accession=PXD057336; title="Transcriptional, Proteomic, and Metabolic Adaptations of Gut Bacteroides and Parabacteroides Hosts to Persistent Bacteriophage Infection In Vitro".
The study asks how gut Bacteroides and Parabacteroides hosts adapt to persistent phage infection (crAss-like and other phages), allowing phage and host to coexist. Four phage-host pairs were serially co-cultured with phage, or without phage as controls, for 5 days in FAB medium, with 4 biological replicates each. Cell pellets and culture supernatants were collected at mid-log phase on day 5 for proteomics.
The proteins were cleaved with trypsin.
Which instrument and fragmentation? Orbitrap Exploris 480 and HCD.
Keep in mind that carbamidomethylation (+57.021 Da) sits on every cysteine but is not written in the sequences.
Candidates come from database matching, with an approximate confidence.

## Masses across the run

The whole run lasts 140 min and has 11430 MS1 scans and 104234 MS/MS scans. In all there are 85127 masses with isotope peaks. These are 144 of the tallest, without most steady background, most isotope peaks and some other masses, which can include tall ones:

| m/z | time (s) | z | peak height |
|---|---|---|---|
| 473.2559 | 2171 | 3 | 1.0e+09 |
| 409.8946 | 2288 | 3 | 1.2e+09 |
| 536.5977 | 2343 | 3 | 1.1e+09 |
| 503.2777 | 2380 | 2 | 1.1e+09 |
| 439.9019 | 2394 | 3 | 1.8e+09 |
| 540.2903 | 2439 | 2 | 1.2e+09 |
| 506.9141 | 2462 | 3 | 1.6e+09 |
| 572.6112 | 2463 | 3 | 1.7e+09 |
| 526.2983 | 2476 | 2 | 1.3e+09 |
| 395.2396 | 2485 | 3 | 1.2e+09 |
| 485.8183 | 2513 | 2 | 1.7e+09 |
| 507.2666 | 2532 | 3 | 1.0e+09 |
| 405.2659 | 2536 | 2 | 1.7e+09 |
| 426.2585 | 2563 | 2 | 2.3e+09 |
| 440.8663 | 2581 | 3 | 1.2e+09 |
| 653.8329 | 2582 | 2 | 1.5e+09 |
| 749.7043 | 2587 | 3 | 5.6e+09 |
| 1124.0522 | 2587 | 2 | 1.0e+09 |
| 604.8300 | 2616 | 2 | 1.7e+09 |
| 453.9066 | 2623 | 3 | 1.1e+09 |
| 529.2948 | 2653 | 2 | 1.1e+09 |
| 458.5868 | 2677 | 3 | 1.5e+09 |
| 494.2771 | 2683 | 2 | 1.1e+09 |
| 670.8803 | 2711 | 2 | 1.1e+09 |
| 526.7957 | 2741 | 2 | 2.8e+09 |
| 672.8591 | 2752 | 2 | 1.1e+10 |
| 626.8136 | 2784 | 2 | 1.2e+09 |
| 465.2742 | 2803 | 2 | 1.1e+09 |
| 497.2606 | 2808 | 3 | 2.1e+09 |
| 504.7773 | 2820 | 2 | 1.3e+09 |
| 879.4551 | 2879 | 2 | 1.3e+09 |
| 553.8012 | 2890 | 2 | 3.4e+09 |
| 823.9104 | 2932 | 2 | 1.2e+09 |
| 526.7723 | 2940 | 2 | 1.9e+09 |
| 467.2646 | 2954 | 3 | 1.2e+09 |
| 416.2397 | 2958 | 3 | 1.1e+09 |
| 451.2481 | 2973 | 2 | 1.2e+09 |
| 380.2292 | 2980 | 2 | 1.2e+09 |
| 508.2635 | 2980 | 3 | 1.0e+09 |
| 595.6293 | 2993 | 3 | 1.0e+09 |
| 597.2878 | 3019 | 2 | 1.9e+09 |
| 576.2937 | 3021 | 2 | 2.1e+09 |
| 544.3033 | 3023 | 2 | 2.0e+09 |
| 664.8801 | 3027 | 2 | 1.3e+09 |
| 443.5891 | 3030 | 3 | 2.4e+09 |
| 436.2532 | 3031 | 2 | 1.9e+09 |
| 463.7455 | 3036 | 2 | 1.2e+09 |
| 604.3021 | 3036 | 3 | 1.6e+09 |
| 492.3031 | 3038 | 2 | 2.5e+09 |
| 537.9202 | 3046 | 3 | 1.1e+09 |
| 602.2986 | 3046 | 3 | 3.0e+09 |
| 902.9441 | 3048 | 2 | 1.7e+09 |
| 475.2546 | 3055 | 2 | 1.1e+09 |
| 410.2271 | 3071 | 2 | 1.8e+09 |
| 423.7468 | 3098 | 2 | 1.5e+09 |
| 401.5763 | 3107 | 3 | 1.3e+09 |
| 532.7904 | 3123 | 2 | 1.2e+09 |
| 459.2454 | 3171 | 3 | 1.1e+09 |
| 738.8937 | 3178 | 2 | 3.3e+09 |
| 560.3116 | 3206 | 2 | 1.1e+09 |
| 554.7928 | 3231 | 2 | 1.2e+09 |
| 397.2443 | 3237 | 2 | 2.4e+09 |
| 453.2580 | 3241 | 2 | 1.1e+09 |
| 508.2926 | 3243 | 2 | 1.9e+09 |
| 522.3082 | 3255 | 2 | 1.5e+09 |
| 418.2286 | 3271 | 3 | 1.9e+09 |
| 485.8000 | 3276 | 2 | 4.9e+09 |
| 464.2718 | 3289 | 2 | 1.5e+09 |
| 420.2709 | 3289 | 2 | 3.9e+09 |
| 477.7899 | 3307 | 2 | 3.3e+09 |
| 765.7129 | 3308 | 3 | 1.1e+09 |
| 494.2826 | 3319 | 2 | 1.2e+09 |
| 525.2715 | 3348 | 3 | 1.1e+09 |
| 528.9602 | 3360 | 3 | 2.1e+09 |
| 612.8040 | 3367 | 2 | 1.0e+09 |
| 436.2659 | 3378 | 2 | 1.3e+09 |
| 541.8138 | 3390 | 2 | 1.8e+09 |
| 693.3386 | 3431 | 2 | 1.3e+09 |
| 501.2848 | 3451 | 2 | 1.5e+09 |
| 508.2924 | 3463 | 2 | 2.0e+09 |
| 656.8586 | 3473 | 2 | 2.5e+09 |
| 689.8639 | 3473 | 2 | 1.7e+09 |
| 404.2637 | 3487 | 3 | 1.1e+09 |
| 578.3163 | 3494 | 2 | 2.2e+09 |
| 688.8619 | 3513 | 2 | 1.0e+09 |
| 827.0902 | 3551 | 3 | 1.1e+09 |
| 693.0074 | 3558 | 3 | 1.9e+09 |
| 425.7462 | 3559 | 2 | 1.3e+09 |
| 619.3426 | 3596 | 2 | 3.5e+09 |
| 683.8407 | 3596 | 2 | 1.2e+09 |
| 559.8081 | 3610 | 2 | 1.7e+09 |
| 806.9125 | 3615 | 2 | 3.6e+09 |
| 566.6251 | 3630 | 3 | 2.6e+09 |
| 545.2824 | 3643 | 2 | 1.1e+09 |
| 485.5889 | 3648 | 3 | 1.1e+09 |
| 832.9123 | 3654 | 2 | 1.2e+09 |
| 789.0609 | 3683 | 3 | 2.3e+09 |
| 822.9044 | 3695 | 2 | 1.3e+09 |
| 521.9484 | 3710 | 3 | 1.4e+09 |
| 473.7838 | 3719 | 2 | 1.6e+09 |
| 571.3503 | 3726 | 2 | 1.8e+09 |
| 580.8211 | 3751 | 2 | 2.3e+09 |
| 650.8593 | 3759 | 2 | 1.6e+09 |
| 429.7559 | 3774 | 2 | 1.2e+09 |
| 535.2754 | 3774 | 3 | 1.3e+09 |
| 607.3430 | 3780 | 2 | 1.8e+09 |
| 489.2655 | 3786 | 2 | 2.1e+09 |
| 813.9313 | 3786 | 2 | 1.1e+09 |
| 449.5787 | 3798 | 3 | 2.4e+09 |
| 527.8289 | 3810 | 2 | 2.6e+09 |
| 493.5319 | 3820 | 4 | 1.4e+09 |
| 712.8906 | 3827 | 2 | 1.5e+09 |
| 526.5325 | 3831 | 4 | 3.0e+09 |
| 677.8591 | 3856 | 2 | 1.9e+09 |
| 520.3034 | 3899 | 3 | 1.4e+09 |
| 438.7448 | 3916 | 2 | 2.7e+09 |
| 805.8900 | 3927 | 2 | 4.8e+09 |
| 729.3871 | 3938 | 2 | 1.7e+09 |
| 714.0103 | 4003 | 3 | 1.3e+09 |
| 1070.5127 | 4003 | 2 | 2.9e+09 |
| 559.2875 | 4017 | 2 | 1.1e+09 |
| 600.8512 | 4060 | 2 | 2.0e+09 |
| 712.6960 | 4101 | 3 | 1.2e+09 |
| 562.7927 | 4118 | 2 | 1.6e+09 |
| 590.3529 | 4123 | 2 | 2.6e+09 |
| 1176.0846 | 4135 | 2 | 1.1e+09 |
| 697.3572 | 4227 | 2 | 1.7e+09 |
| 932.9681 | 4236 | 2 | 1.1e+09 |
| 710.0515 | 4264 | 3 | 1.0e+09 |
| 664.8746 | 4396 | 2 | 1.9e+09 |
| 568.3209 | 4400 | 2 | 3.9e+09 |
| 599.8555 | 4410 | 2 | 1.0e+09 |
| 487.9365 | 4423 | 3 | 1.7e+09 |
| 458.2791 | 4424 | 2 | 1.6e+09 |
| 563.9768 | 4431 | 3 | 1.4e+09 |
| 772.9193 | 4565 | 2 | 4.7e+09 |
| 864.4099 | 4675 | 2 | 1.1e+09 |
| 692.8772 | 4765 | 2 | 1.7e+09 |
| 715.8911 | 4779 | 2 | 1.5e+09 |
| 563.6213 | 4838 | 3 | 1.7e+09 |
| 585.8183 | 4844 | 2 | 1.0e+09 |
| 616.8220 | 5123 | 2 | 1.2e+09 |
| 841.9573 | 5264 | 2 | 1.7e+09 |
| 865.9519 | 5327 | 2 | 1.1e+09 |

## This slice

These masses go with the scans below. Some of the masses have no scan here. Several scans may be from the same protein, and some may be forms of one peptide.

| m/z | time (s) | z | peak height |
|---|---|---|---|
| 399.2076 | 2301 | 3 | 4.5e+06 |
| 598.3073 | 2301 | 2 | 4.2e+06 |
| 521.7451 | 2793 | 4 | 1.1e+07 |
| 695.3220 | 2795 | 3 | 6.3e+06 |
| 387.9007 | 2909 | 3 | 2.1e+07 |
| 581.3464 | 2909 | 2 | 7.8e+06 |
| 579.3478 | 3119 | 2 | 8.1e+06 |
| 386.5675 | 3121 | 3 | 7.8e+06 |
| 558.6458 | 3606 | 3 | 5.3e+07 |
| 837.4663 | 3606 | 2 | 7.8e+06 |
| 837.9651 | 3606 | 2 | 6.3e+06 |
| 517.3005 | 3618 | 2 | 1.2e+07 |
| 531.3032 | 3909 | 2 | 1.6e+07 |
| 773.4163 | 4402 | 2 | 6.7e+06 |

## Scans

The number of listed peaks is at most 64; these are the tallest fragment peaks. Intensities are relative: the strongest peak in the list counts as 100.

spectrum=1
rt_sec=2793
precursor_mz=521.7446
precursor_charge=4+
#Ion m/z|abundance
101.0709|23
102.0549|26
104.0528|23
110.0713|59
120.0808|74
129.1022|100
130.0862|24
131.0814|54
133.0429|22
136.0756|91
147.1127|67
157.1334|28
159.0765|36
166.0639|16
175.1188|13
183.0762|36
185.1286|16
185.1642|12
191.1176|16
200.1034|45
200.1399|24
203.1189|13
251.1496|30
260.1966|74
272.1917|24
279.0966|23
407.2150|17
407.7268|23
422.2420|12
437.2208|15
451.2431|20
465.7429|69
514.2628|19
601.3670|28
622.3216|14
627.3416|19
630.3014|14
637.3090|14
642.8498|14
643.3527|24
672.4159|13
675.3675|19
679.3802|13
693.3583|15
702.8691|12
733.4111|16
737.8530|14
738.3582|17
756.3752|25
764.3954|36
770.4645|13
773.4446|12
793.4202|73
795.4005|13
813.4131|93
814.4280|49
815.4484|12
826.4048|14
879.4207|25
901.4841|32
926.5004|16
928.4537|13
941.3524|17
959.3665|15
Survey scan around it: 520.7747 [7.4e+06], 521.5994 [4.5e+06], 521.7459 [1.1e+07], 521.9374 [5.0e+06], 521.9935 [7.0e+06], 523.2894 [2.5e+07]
Putative peptide: AQEGSHPFCGSIGELHTEK
Reliability: 0.90
Lower-ranked matches: none found
Source protein: GTP cyclohydrolase 1 type 2 homolog (DWX27_05375, A0AAQ0LPA3, Bacteroides intestinalis)
Ions assigned:
| m/z | ion |
|---|---|
| 101.0709 | imm(Q) |
| 102.0549 | imm(E) |
| 110.0713 | imm(H) |
| 120.0808 | imm(F) |
| 129.1022 | y1-H2O |
| 130.0862 | y1-NH3 |
| 133.0429 | imm(C(cam)) |
| 147.1127 | y1 |
| 183.0762 | b2-NH3 |
| 200.1034 | b2 |
| 407.2150 | y7^2 |
| 514.2628 | y4 |
| 627.3416 | y5 |
| 737.8530 | y13^2 |
| 738.3582 | y13^2 isotope |
| 795.4005 | y7-H2O |
| 813.4131 | y7 |
| 926.5004 | y8 |

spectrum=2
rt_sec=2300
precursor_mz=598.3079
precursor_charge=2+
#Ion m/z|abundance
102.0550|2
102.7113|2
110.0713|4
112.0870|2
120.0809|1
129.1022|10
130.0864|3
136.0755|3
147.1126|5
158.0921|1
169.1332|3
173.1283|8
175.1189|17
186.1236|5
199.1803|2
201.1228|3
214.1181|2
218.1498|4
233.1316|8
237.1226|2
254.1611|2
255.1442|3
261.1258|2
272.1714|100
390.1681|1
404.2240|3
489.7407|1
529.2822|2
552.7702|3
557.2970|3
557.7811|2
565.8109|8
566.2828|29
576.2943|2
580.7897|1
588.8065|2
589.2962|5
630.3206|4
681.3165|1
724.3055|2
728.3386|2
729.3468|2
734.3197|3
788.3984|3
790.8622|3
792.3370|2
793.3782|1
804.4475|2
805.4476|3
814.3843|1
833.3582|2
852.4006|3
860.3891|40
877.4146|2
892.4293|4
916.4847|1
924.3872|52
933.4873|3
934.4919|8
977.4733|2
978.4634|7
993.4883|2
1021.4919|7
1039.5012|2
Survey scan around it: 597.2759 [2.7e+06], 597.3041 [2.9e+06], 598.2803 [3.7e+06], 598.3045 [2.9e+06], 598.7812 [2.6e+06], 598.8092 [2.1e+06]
Putative peptide: SITGRDYVER
Reliability: 0.99
Lower-ranked matches: none found
Source protein: GTP cyclohydrolase 1 type 2 homolog (DWX27_05375, A0AAQ0LPA3, Bacteroides intestinalis)
Ions assigned:
| m/z | ion |
|---|---|
| 102.0550 | imm(E) |
| 112.0870 | imm(R-NH3) |
| 136.0755 | imm(Y) |
| 158.0921 | y1-NH3 |
| 173.1283 | a2 |
| 175.1189 | y1 |
| 201.1228 | b2 |
| 489.7407 | y8-NH3^2 |
| 566.2828 | y4 |
| 589.2962 | parent-H2O^2 |
| 630.3206 | b6 |
| 681.3165 | y5 |
| 793.3782 | b7 |
| 877.4146 | y7-NH3 |
| 977.4733 | y8-H2O |
| 978.4634 | y8-NH3 |
| 1021.4919 | b9 |

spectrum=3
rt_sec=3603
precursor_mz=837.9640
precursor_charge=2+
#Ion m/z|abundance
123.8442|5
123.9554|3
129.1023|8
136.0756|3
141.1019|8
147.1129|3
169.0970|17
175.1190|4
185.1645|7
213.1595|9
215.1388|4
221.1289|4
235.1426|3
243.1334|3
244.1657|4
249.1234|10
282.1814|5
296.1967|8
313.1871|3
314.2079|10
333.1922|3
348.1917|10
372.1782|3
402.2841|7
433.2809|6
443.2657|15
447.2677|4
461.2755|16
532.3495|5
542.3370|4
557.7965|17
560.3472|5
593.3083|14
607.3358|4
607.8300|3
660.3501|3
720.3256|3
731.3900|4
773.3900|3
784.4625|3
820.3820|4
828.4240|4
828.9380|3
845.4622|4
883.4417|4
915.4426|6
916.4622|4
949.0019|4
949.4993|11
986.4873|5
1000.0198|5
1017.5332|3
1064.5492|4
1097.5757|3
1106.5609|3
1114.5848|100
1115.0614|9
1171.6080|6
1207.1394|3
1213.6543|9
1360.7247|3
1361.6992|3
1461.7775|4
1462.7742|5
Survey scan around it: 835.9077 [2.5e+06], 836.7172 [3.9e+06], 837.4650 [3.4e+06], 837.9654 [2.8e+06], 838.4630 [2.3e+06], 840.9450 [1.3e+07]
Putative peptide: LVTFVPTAQAEDVRK at M+1
Reliability: 0.99
Lower-ranked matches: none found
Source protein: GTP cyclohydrolase 1 type 2 homolog (DWX27_05375, A0AAQ0LPA3, Bacteroides intestinalis)
Ions assigned:
| m/z | ion |
|---|---|
| 129.1023 | y1-H2O |
| 147.1129 | y1 |
| 185.1645 | a2 |
| 213.1595 | b2 |
| 221.1289 | internal TF-CO |
| 249.1234 | internal TF |
| 296.1967 | b3-H2O |
| 314.2079 | b3 |
| 348.1917 | internal VTF |
| 402.2841 | y3 |
| 433.2809 | a4 |
| 443.2657 | b4-H2O |
| 461.2755 | b4 |
| 532.3495 | a5 |
| 542.3370 | b5-H2O |
| 557.7965 | y10^2 |
| 560.3472 | b5 |
| 607.3358 | y11^2 |
| 731.3900 | y13^2 |
| 828.4240 | y7-NH3 |
| 1017.5332 | y9 |
| 1114.5848 | y10 |
| 1213.6543 | y11 |
| 1360.7247 | y12 |
| 1461.7775 | y13 |
| 1462.7742 | y13 isotope |

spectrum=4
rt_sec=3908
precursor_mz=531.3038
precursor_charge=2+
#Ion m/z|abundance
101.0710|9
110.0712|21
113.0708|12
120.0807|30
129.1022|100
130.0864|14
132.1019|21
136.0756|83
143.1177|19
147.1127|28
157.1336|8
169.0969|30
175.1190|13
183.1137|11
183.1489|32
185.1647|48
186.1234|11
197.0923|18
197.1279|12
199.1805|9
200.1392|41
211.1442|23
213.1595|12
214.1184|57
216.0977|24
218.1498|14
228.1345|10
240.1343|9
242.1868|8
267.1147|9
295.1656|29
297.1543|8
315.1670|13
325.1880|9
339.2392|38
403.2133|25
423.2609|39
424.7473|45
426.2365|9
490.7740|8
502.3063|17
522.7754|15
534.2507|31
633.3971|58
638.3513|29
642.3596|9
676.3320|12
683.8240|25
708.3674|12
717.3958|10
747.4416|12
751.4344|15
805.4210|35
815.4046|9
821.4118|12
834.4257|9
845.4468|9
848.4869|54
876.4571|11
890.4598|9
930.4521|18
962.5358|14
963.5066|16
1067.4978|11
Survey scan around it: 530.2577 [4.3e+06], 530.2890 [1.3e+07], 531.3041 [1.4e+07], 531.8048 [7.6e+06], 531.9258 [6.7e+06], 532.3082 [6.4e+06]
Putative peptide: VNTNPIKYL
Reliability: 0.99
Lower-ranked matches: none found
Source protein: GTP cyclohydrolase 1 type 2 homolog (DWX27_05375, A0AAQ0LPA3, Bacteroides intestinalis)
Ions assigned:
| m/z | ion |
|---|---|
| 132.1019 | y1 |
| 136.0756 | imm(Y) |
| 186.1234 | a2 |
| 197.0923 | b2-NH3 |
| 214.1184 | b2 |
| 295.1656 | y2 |
| 297.1543 | b3-H2O |
| 315.1670 | b3 |
| 325.1880 | internal NPI |
| 339.2392 | internal PIK |
| 423.2609 | y3 |
| 424.7473 | y7^2 |
| 426.2365 | internal TNPI |
| 502.3063 | internal PIKY |
| 633.3971 | y5 |
| 747.4416 | y6 |
| 848.4869 | y7 |
| 962.5358 | y8 |

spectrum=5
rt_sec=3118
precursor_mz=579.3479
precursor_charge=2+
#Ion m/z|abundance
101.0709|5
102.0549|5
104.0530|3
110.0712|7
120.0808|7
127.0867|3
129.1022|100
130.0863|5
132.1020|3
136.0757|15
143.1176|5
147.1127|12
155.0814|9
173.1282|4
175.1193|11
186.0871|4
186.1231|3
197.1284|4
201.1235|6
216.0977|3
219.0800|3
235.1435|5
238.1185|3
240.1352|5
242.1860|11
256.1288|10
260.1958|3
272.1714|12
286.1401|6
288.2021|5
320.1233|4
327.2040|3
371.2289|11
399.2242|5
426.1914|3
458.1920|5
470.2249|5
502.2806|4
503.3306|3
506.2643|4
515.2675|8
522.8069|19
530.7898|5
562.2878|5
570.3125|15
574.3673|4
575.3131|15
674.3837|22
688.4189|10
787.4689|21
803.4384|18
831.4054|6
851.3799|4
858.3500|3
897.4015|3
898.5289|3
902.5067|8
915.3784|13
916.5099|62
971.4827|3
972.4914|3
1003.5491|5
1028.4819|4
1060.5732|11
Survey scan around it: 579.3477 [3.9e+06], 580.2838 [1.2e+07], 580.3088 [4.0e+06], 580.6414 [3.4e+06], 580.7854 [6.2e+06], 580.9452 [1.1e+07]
Putative peptide: IKEIVSALER
Reliability: 0.99
Lower-ranked matches: none found
Source protein: GTP cyclohydrolase 1 type 2 homolog (DWX27_05375, A0AAQ0LPA3, Bacteroides intestinalis)
Ions assigned:
| m/z | ion |
|---|---|
| 102.0549 | imm(E) |
| 175.1193 | y1 |
| 242.1860 | b2 |
| 371.2289 | b3 |
| 522.8069 | y9^2 |
| 575.3131 | y5 |
| 674.3837 | y6 |
| 787.4689 | y7 |
| 916.5099 | y8 |

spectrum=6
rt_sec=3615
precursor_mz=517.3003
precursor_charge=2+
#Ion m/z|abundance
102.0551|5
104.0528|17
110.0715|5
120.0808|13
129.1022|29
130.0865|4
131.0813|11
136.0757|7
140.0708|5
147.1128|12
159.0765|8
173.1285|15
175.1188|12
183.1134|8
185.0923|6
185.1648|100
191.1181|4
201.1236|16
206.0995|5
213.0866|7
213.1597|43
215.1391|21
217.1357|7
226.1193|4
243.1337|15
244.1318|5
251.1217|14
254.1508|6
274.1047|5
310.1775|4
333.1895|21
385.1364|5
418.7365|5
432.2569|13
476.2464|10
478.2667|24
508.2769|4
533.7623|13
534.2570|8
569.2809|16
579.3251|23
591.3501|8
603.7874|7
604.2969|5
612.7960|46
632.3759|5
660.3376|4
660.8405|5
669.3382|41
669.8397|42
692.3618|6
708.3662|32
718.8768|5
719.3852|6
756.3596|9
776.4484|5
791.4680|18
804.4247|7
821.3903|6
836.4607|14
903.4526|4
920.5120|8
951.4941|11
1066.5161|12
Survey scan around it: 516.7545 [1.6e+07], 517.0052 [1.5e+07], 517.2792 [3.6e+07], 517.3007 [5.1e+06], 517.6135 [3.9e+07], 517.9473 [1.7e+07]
Putative peptide: IETVLPAYK
Reliability: 0.90
Lower-ranked matches: none found
Source protein: GTP cyclohydrolase 1 type 2 homolog (DWX27_05375, A0AAQ0LPA3, Bacteroides intestinalis)
Ions assigned:
| m/z | ion |
|---|---|
| 102.0551 | imm(E) |
| 129.1022 | y1-H2O |
| 130.0865 | y1-NH3 |
| 136.0757 | imm(Y) |
| 147.1128 | y1 |
| 215.1391 | a2 |
| 243.1337 | b2 |
| 310.1775 | y2 |
| 478.2667 | y4 |
| 591.3501 | y5 |
| 791.4680 | y7 |
| 920.5120 | y8 |
Further peaks fit a co-eluting peptide: LVLSADDKEFVGTR (3+), giving y1 175.1188, b2 213.1597, y3 333.1895, y4 432.2569, y5 579.3251, y6 708.3662, y7 836.4607, y8 951.4941, y9 1066.5161

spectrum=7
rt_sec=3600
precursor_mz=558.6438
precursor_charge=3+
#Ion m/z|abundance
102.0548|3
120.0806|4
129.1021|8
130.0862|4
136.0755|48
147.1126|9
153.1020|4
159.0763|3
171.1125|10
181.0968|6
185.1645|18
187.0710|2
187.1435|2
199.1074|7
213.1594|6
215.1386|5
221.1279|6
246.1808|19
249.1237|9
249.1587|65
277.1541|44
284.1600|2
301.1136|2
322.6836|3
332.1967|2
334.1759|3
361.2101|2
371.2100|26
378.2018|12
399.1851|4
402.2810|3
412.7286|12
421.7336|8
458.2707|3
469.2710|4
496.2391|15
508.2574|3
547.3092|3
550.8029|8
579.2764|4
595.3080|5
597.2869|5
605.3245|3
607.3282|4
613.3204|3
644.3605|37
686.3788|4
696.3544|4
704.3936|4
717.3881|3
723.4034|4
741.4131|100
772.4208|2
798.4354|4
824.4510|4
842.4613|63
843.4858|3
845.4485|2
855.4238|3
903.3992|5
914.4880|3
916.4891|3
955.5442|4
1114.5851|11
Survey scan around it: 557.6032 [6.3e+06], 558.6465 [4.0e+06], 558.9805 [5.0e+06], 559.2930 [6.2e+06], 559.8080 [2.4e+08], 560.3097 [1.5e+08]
Putative peptide: LVTFVPTAQAEDVRK
Reliability: 0.90
Lower-ranked matches: none found
Source protein: GTP cyclohydrolase 1 type 2 homolog (DWX27_05375, A0AAQ0LPA3, Bacteroides intestinalis)
Ions assigned:
| m/z | ion |
|---|---|
| 102.0548 | imm(E) |
| 120.0806 | imm(F) |
| 129.1021 | y1-H2O |
| 130.0862 | y1-NH3 |
| 147.1126 | y1 |
| 185.1645 | a2 |
| 213.1594 | b2 |
| 402.2810 | y3 |
| 607.3282 | y11^2 |
| 717.3881 | y6 |
| 845.4485 | y7 |
| 916.4891 | y8 |
| 1114.5851 | y10 |

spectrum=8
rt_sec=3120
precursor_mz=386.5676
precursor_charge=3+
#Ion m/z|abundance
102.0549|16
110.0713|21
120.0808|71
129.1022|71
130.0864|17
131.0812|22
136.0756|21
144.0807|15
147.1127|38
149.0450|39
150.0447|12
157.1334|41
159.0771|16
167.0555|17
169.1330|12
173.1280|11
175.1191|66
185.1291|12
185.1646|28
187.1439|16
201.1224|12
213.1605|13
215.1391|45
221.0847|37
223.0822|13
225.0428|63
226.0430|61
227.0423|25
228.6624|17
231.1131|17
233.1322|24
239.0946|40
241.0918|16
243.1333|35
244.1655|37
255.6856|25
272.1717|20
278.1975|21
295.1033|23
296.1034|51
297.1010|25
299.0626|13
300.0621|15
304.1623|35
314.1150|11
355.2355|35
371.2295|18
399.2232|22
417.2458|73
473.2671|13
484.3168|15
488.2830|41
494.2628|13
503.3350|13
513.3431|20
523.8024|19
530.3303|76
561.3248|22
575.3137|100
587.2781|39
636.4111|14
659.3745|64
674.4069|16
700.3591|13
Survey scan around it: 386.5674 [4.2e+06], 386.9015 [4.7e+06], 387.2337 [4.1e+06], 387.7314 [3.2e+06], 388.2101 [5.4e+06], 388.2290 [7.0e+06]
Same neutral mass as scan 5, in a different charge state and at about the same time. Shared peaks include scan 5's b3, y1 and y5.
Putative peptide: IKEIVSALER
Reliability: 0.99
Lower-ranked matches: none found
Source protein: GTP cyclohydrolase 1 type 2 homolog (DWX27_05375, A0AAQ0LPA3, Bacteroides intestinalis)
Ions assigned:
| m/z | ion |
|---|---|
| 102.0549 | imm(E) |
| 175.1191 | y1 |
| 304.1623 | y2 |
| 371.2295 | b3 |
| 417.2458 | y3 |
| 484.3168 | b4 |
| 488.2830 | y4 |
| 575.3137 | y5 |

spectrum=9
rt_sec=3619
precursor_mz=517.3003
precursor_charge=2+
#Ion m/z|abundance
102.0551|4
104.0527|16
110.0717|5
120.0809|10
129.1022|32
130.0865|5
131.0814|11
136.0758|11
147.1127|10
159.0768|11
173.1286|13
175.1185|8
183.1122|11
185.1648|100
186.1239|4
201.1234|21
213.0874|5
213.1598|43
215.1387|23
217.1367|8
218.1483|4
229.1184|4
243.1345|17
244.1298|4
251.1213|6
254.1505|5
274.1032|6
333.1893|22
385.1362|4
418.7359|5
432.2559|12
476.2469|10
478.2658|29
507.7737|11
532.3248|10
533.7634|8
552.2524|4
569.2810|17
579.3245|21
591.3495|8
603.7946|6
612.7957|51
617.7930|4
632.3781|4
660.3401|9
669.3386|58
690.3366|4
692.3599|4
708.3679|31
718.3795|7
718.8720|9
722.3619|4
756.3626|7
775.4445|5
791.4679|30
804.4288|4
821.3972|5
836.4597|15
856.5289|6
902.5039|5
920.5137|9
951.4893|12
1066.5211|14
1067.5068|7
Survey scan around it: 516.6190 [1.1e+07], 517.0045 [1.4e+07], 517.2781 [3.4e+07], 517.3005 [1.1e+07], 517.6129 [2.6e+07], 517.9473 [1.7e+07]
Same precursor as scan 6 and at about the same time. The peaks in common include that scan's b2, y1, y4, y5, y7 and y8.
Putative peptide: IETVLPAYK
Reliability: 0.99
Lower-ranked matches: none found
Source protein: GTP cyclohydrolase 1 type 2 homolog (DWX27_05375, A0AAQ0LPA3, Bacteroides intestinalis)
Ions assigned:
| m/z | ion |
|---|---|
| 102.0551 | imm(E) |
| 129.1022 | y1-H2O |
| 130.0865 | y1-NH3 |
| 136.0758 | imm(Y) |
| 147.1127 | y1 |
| 215.1387 | a2 |
| 243.1345 | b2 |
| 478.2658 | y4 |
| 591.3495 | y5 |
| 791.4679 | y7 |
| 902.5039 | y8-H2O |
| 920.5137 | y8 |
Further peaks fit a co-eluting peptide: LVLSADDKEFVGTR (3+), giving y1 175.1185, b2 213.1598, y3 333.1893, y4 432.2559, y5 579.3245, y6 708.3679, y7 836.4597, y8 951.4893, y9 1066.5211

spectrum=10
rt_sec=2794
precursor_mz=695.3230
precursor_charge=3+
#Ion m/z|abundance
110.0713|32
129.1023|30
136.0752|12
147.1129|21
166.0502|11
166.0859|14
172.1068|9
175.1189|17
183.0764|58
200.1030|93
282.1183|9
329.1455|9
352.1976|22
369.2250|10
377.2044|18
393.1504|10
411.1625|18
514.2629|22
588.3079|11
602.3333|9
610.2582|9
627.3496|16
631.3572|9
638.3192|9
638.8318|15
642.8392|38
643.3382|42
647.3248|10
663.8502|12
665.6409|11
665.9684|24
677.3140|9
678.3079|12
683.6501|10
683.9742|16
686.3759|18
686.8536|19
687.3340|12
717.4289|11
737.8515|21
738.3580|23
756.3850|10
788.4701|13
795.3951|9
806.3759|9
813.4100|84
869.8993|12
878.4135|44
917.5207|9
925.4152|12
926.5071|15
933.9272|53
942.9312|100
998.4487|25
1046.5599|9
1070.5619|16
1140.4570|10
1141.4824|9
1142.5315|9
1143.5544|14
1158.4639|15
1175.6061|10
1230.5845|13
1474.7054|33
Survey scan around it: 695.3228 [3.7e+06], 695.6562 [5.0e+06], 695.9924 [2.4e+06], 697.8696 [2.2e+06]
Same neutral mass as scan 1, in a different charge state and at about the same time. Shared peaks include scan 1's b2, y1, y4, y5, y7, y8 and y13^2.
Putative peptide: AQEGSHPFCGSIGELHTEK
Reliability: 0.99
Lower-ranked matches: none found
Source protein: GTP cyclohydrolase 1 type 2 homolog (DWX27_05375, A0AAQ0LPA3, Bacteroides intestinalis)
Ions assigned:
| m/z | ion |
|---|---|
| 110.0713 | imm(H) |
| 129.1023 | y1-H2O |
| 147.1129 | y1 |
| 172.1068 | a2 |
| 183.0764 | b2-NH3 |
| 200.1030 | b2 |
| 282.1183 | internal GSH |
| 329.1455 | b3 |
| 352.1976 | internal LHT |
| 377.2044 | y3 |
| 411.1625 | internal EGSH |
| 514.2629 | y4 |
| 610.2582 | b6 |
| 627.3496 | y5 |
| 737.8515 | y13^2 |
| 738.3580 | y13^2 isotope |
| 756.3850 | y6 |
| 795.3951 | y7-H2O |
| 806.3759 | y14^2 |
| 813.4100 | y7 |
| 869.8993 | y16-NH3^2 |
| 878.4135 | y16^2 |
| 926.5071 | y8 |
| 933.9272 | y17-H2O^2 |
| 942.9312 | y17^2 |
| 998.4487 | y18-NH3^2 |
| 1070.5619 | y10 |
| 1140.4570 | b11-H2O |
| 1158.4639 | b11 |
| 1230.5845 | y11 |
| 1474.7054 | y13 |

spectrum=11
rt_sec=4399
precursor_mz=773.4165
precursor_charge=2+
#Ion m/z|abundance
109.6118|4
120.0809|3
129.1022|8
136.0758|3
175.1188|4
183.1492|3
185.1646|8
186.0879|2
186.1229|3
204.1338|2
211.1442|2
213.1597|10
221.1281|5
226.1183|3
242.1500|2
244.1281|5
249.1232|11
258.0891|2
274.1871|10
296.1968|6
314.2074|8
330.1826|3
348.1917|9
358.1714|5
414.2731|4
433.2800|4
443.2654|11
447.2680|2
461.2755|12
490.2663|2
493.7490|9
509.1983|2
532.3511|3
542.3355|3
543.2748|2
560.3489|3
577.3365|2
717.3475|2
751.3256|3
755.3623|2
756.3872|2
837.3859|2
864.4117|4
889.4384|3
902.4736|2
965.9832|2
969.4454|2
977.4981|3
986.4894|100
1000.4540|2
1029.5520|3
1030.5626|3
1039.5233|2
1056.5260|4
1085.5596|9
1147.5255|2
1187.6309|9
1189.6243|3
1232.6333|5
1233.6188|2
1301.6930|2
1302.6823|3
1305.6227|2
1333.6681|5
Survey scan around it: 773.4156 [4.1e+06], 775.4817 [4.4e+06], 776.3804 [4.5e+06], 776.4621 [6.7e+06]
Against scan 7, the neutral mass is about 128.09 Da lighter. Shared peaks include that scan's b2. Shifted by that mass: that scan's y3 to 274.1871 (y2 here), y7 to 717.3475 (y6 here), y10 to 986.4894 (y9 here).
Putative peptide: LVTFVPTAQAEDVR
Reliability: 0.99
Lower-ranked matches: none found
Source protein: GTP cyclohydrolase 1 type 2 homolog (DWX27_05375, A0AAQ0LPA3, Bacteroides intestinalis)
Ions assigned:
| m/z | ion |
|---|---|
| 120.0809 | imm(F) |
| 175.1188 | y1 |
| 185.1646 | a2 |
| 213.1597 | b2 |
| 221.1281 | internal TF-CO |
| 249.1232 | internal TF |
| 274.1871 | y2 |
| 296.1968 | b3-H2O |
| 314.2074 | b3 |
| 330.1826 | internal VTF-H2O |
| 348.1917 | internal VTF |
| 433.2800 | a4 |
| 443.2654 | b4-H2O |
| 461.2755 | b4 |
| 493.7490 | y9^2 |
| 532.3511 | a5 |
| 542.3355 | b5-H2O |
| 560.3489 | b5 |
| 717.3475 | y6 |
| 889.4384 | y8 |
| 986.4894 | y9 |
| 1085.5596 | y10 |
| 1232.6333 | y11 |
| 1333.6681 | y12 |

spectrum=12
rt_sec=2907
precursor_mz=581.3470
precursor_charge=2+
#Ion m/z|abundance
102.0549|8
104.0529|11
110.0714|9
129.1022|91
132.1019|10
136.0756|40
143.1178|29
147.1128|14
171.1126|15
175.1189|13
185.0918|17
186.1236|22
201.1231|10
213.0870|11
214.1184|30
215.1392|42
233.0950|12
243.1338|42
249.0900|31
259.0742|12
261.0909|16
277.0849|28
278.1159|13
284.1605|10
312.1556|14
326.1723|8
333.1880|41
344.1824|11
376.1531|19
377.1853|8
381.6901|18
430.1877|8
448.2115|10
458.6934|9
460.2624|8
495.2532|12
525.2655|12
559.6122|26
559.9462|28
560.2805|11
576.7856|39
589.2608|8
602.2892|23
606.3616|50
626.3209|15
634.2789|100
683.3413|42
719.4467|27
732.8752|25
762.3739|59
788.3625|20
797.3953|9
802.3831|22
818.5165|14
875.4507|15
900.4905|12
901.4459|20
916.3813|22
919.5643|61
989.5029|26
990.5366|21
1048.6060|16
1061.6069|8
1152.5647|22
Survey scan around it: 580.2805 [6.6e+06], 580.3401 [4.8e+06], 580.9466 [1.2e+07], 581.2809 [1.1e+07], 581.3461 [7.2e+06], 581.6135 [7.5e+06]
Compared with scan 6, the neutral mass is about 128.09 Da heavier. The peaks in common include that scan's b2 and y1. Shifted by that mass: that scan's y4 to 606.3616 (y5 here), y5 to 719.4467 (y6 here), y7 to 919.5643 (y8 here), y8 to 1048.6060 (y9 here).
Putative peptide: IETVLPAYKK
Reliability: 0.99
Lower-ranked matches: none found
Source protein: GTP cyclohydrolase 1 type 2 homolog (DWX27_05375, A0AAQ0LPA3, Bacteroides intestinalis)
Ions assigned:
| m/z | ion |
|---|---|
| 102.0549 | imm(E) |
| 129.1022 | y1-H2O |
| 136.0756 | imm(Y) |
| 147.1128 | y1 |
| 215.1392 | a2 |
| 243.1338 | b2 |
| 326.1723 | b3-H2O |
| 344.1824 | b3 |
| 606.3616 | y5 |
| 719.4467 | y6 |
| 818.5165 | y7 |
| 919.5643 | y8 |
| 1048.6060 | y9 |
Further peaks fit a co-eluting peptide: M[Oxidation]EVNVYNIKGEDTGR (3+), giving y1 175.1189, b2 277.0849, y3 333.1880, b3 376.1531, y6 634.2789, y7 762.3739, y9 989.5029, y10 1152.5647

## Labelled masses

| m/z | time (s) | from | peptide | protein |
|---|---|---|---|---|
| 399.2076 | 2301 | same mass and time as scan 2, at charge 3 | SITGRDYVER | GTP cyclohydrolase 1 type 2 homolog (A0AAQ0LPA3) |
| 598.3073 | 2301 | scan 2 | SITGRDYVER | GTP cyclohydrolase 1 type 2 homolog (A0AAQ0LPA3) |
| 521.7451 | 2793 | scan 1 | AQEGSHPFCGSIGELHTEK | GTP cyclohydrolase 1 type 2 homolog (A0AAQ0LPA3) |
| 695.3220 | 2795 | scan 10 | AQEGSHPFCGSIGELHTEK | GTP cyclohydrolase 1 type 2 homolog (A0AAQ0LPA3) |
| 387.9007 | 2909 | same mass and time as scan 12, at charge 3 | IETVLPAYKK | GTP cyclohydrolase 1 type 2 homolog (A0AAQ0LPA3) |
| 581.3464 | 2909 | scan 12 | IETVLPAYKK | GTP cyclohydrolase 1 type 2 homolog (A0AAQ0LPA3) |
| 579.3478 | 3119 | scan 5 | IKEIVSALER | GTP cyclohydrolase 1 type 2 homolog (A0AAQ0LPA3) |
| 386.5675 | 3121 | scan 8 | IKEIVSALER | GTP cyclohydrolase 1 type 2 homolog (A0AAQ0LPA3) |
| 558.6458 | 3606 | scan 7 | LVTFVPTAQAEDVRK | GTP cyclohydrolase 1 type 2 homolog (A0AAQ0LPA3) |
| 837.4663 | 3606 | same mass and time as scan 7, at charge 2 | LVTFVPTAQAEDVRK | GTP cyclohydrolase 1 type 2 homolog (A0AAQ0LPA3) |
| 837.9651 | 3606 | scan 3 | LVTFVPTAQAEDVRK at M+1 | GTP cyclohydrolase 1 type 2 homolog (A0AAQ0LPA3) |
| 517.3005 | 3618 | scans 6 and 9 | IETVLPAYK | GTP cyclohydrolase 1 type 2 homolog (A0AAQ0LPA3) |
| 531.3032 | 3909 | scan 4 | VNTNPIKYL | GTP cyclohydrolase 1 type 2 homolog (A0AAQ0LPA3) |
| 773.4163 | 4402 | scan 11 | LVTFVPTAQAEDVR | GTP cyclohydrolase 1 type 2 homolog (A0AAQ0LPA3) |

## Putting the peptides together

- Scans 1, 2, 3, 4, 5, 6, 7, 8, 9, 10, 11 and 12: 8 peptides of GTP cyclohydrolase 1 type 2 homolog (DWX27_05375, A0AAQ0LPA3, Bacteroides intestinalis). These scans cover residues 3-12, 74-83, 135-149, 177-195, 199-208 and 356-364 of its 364 residues.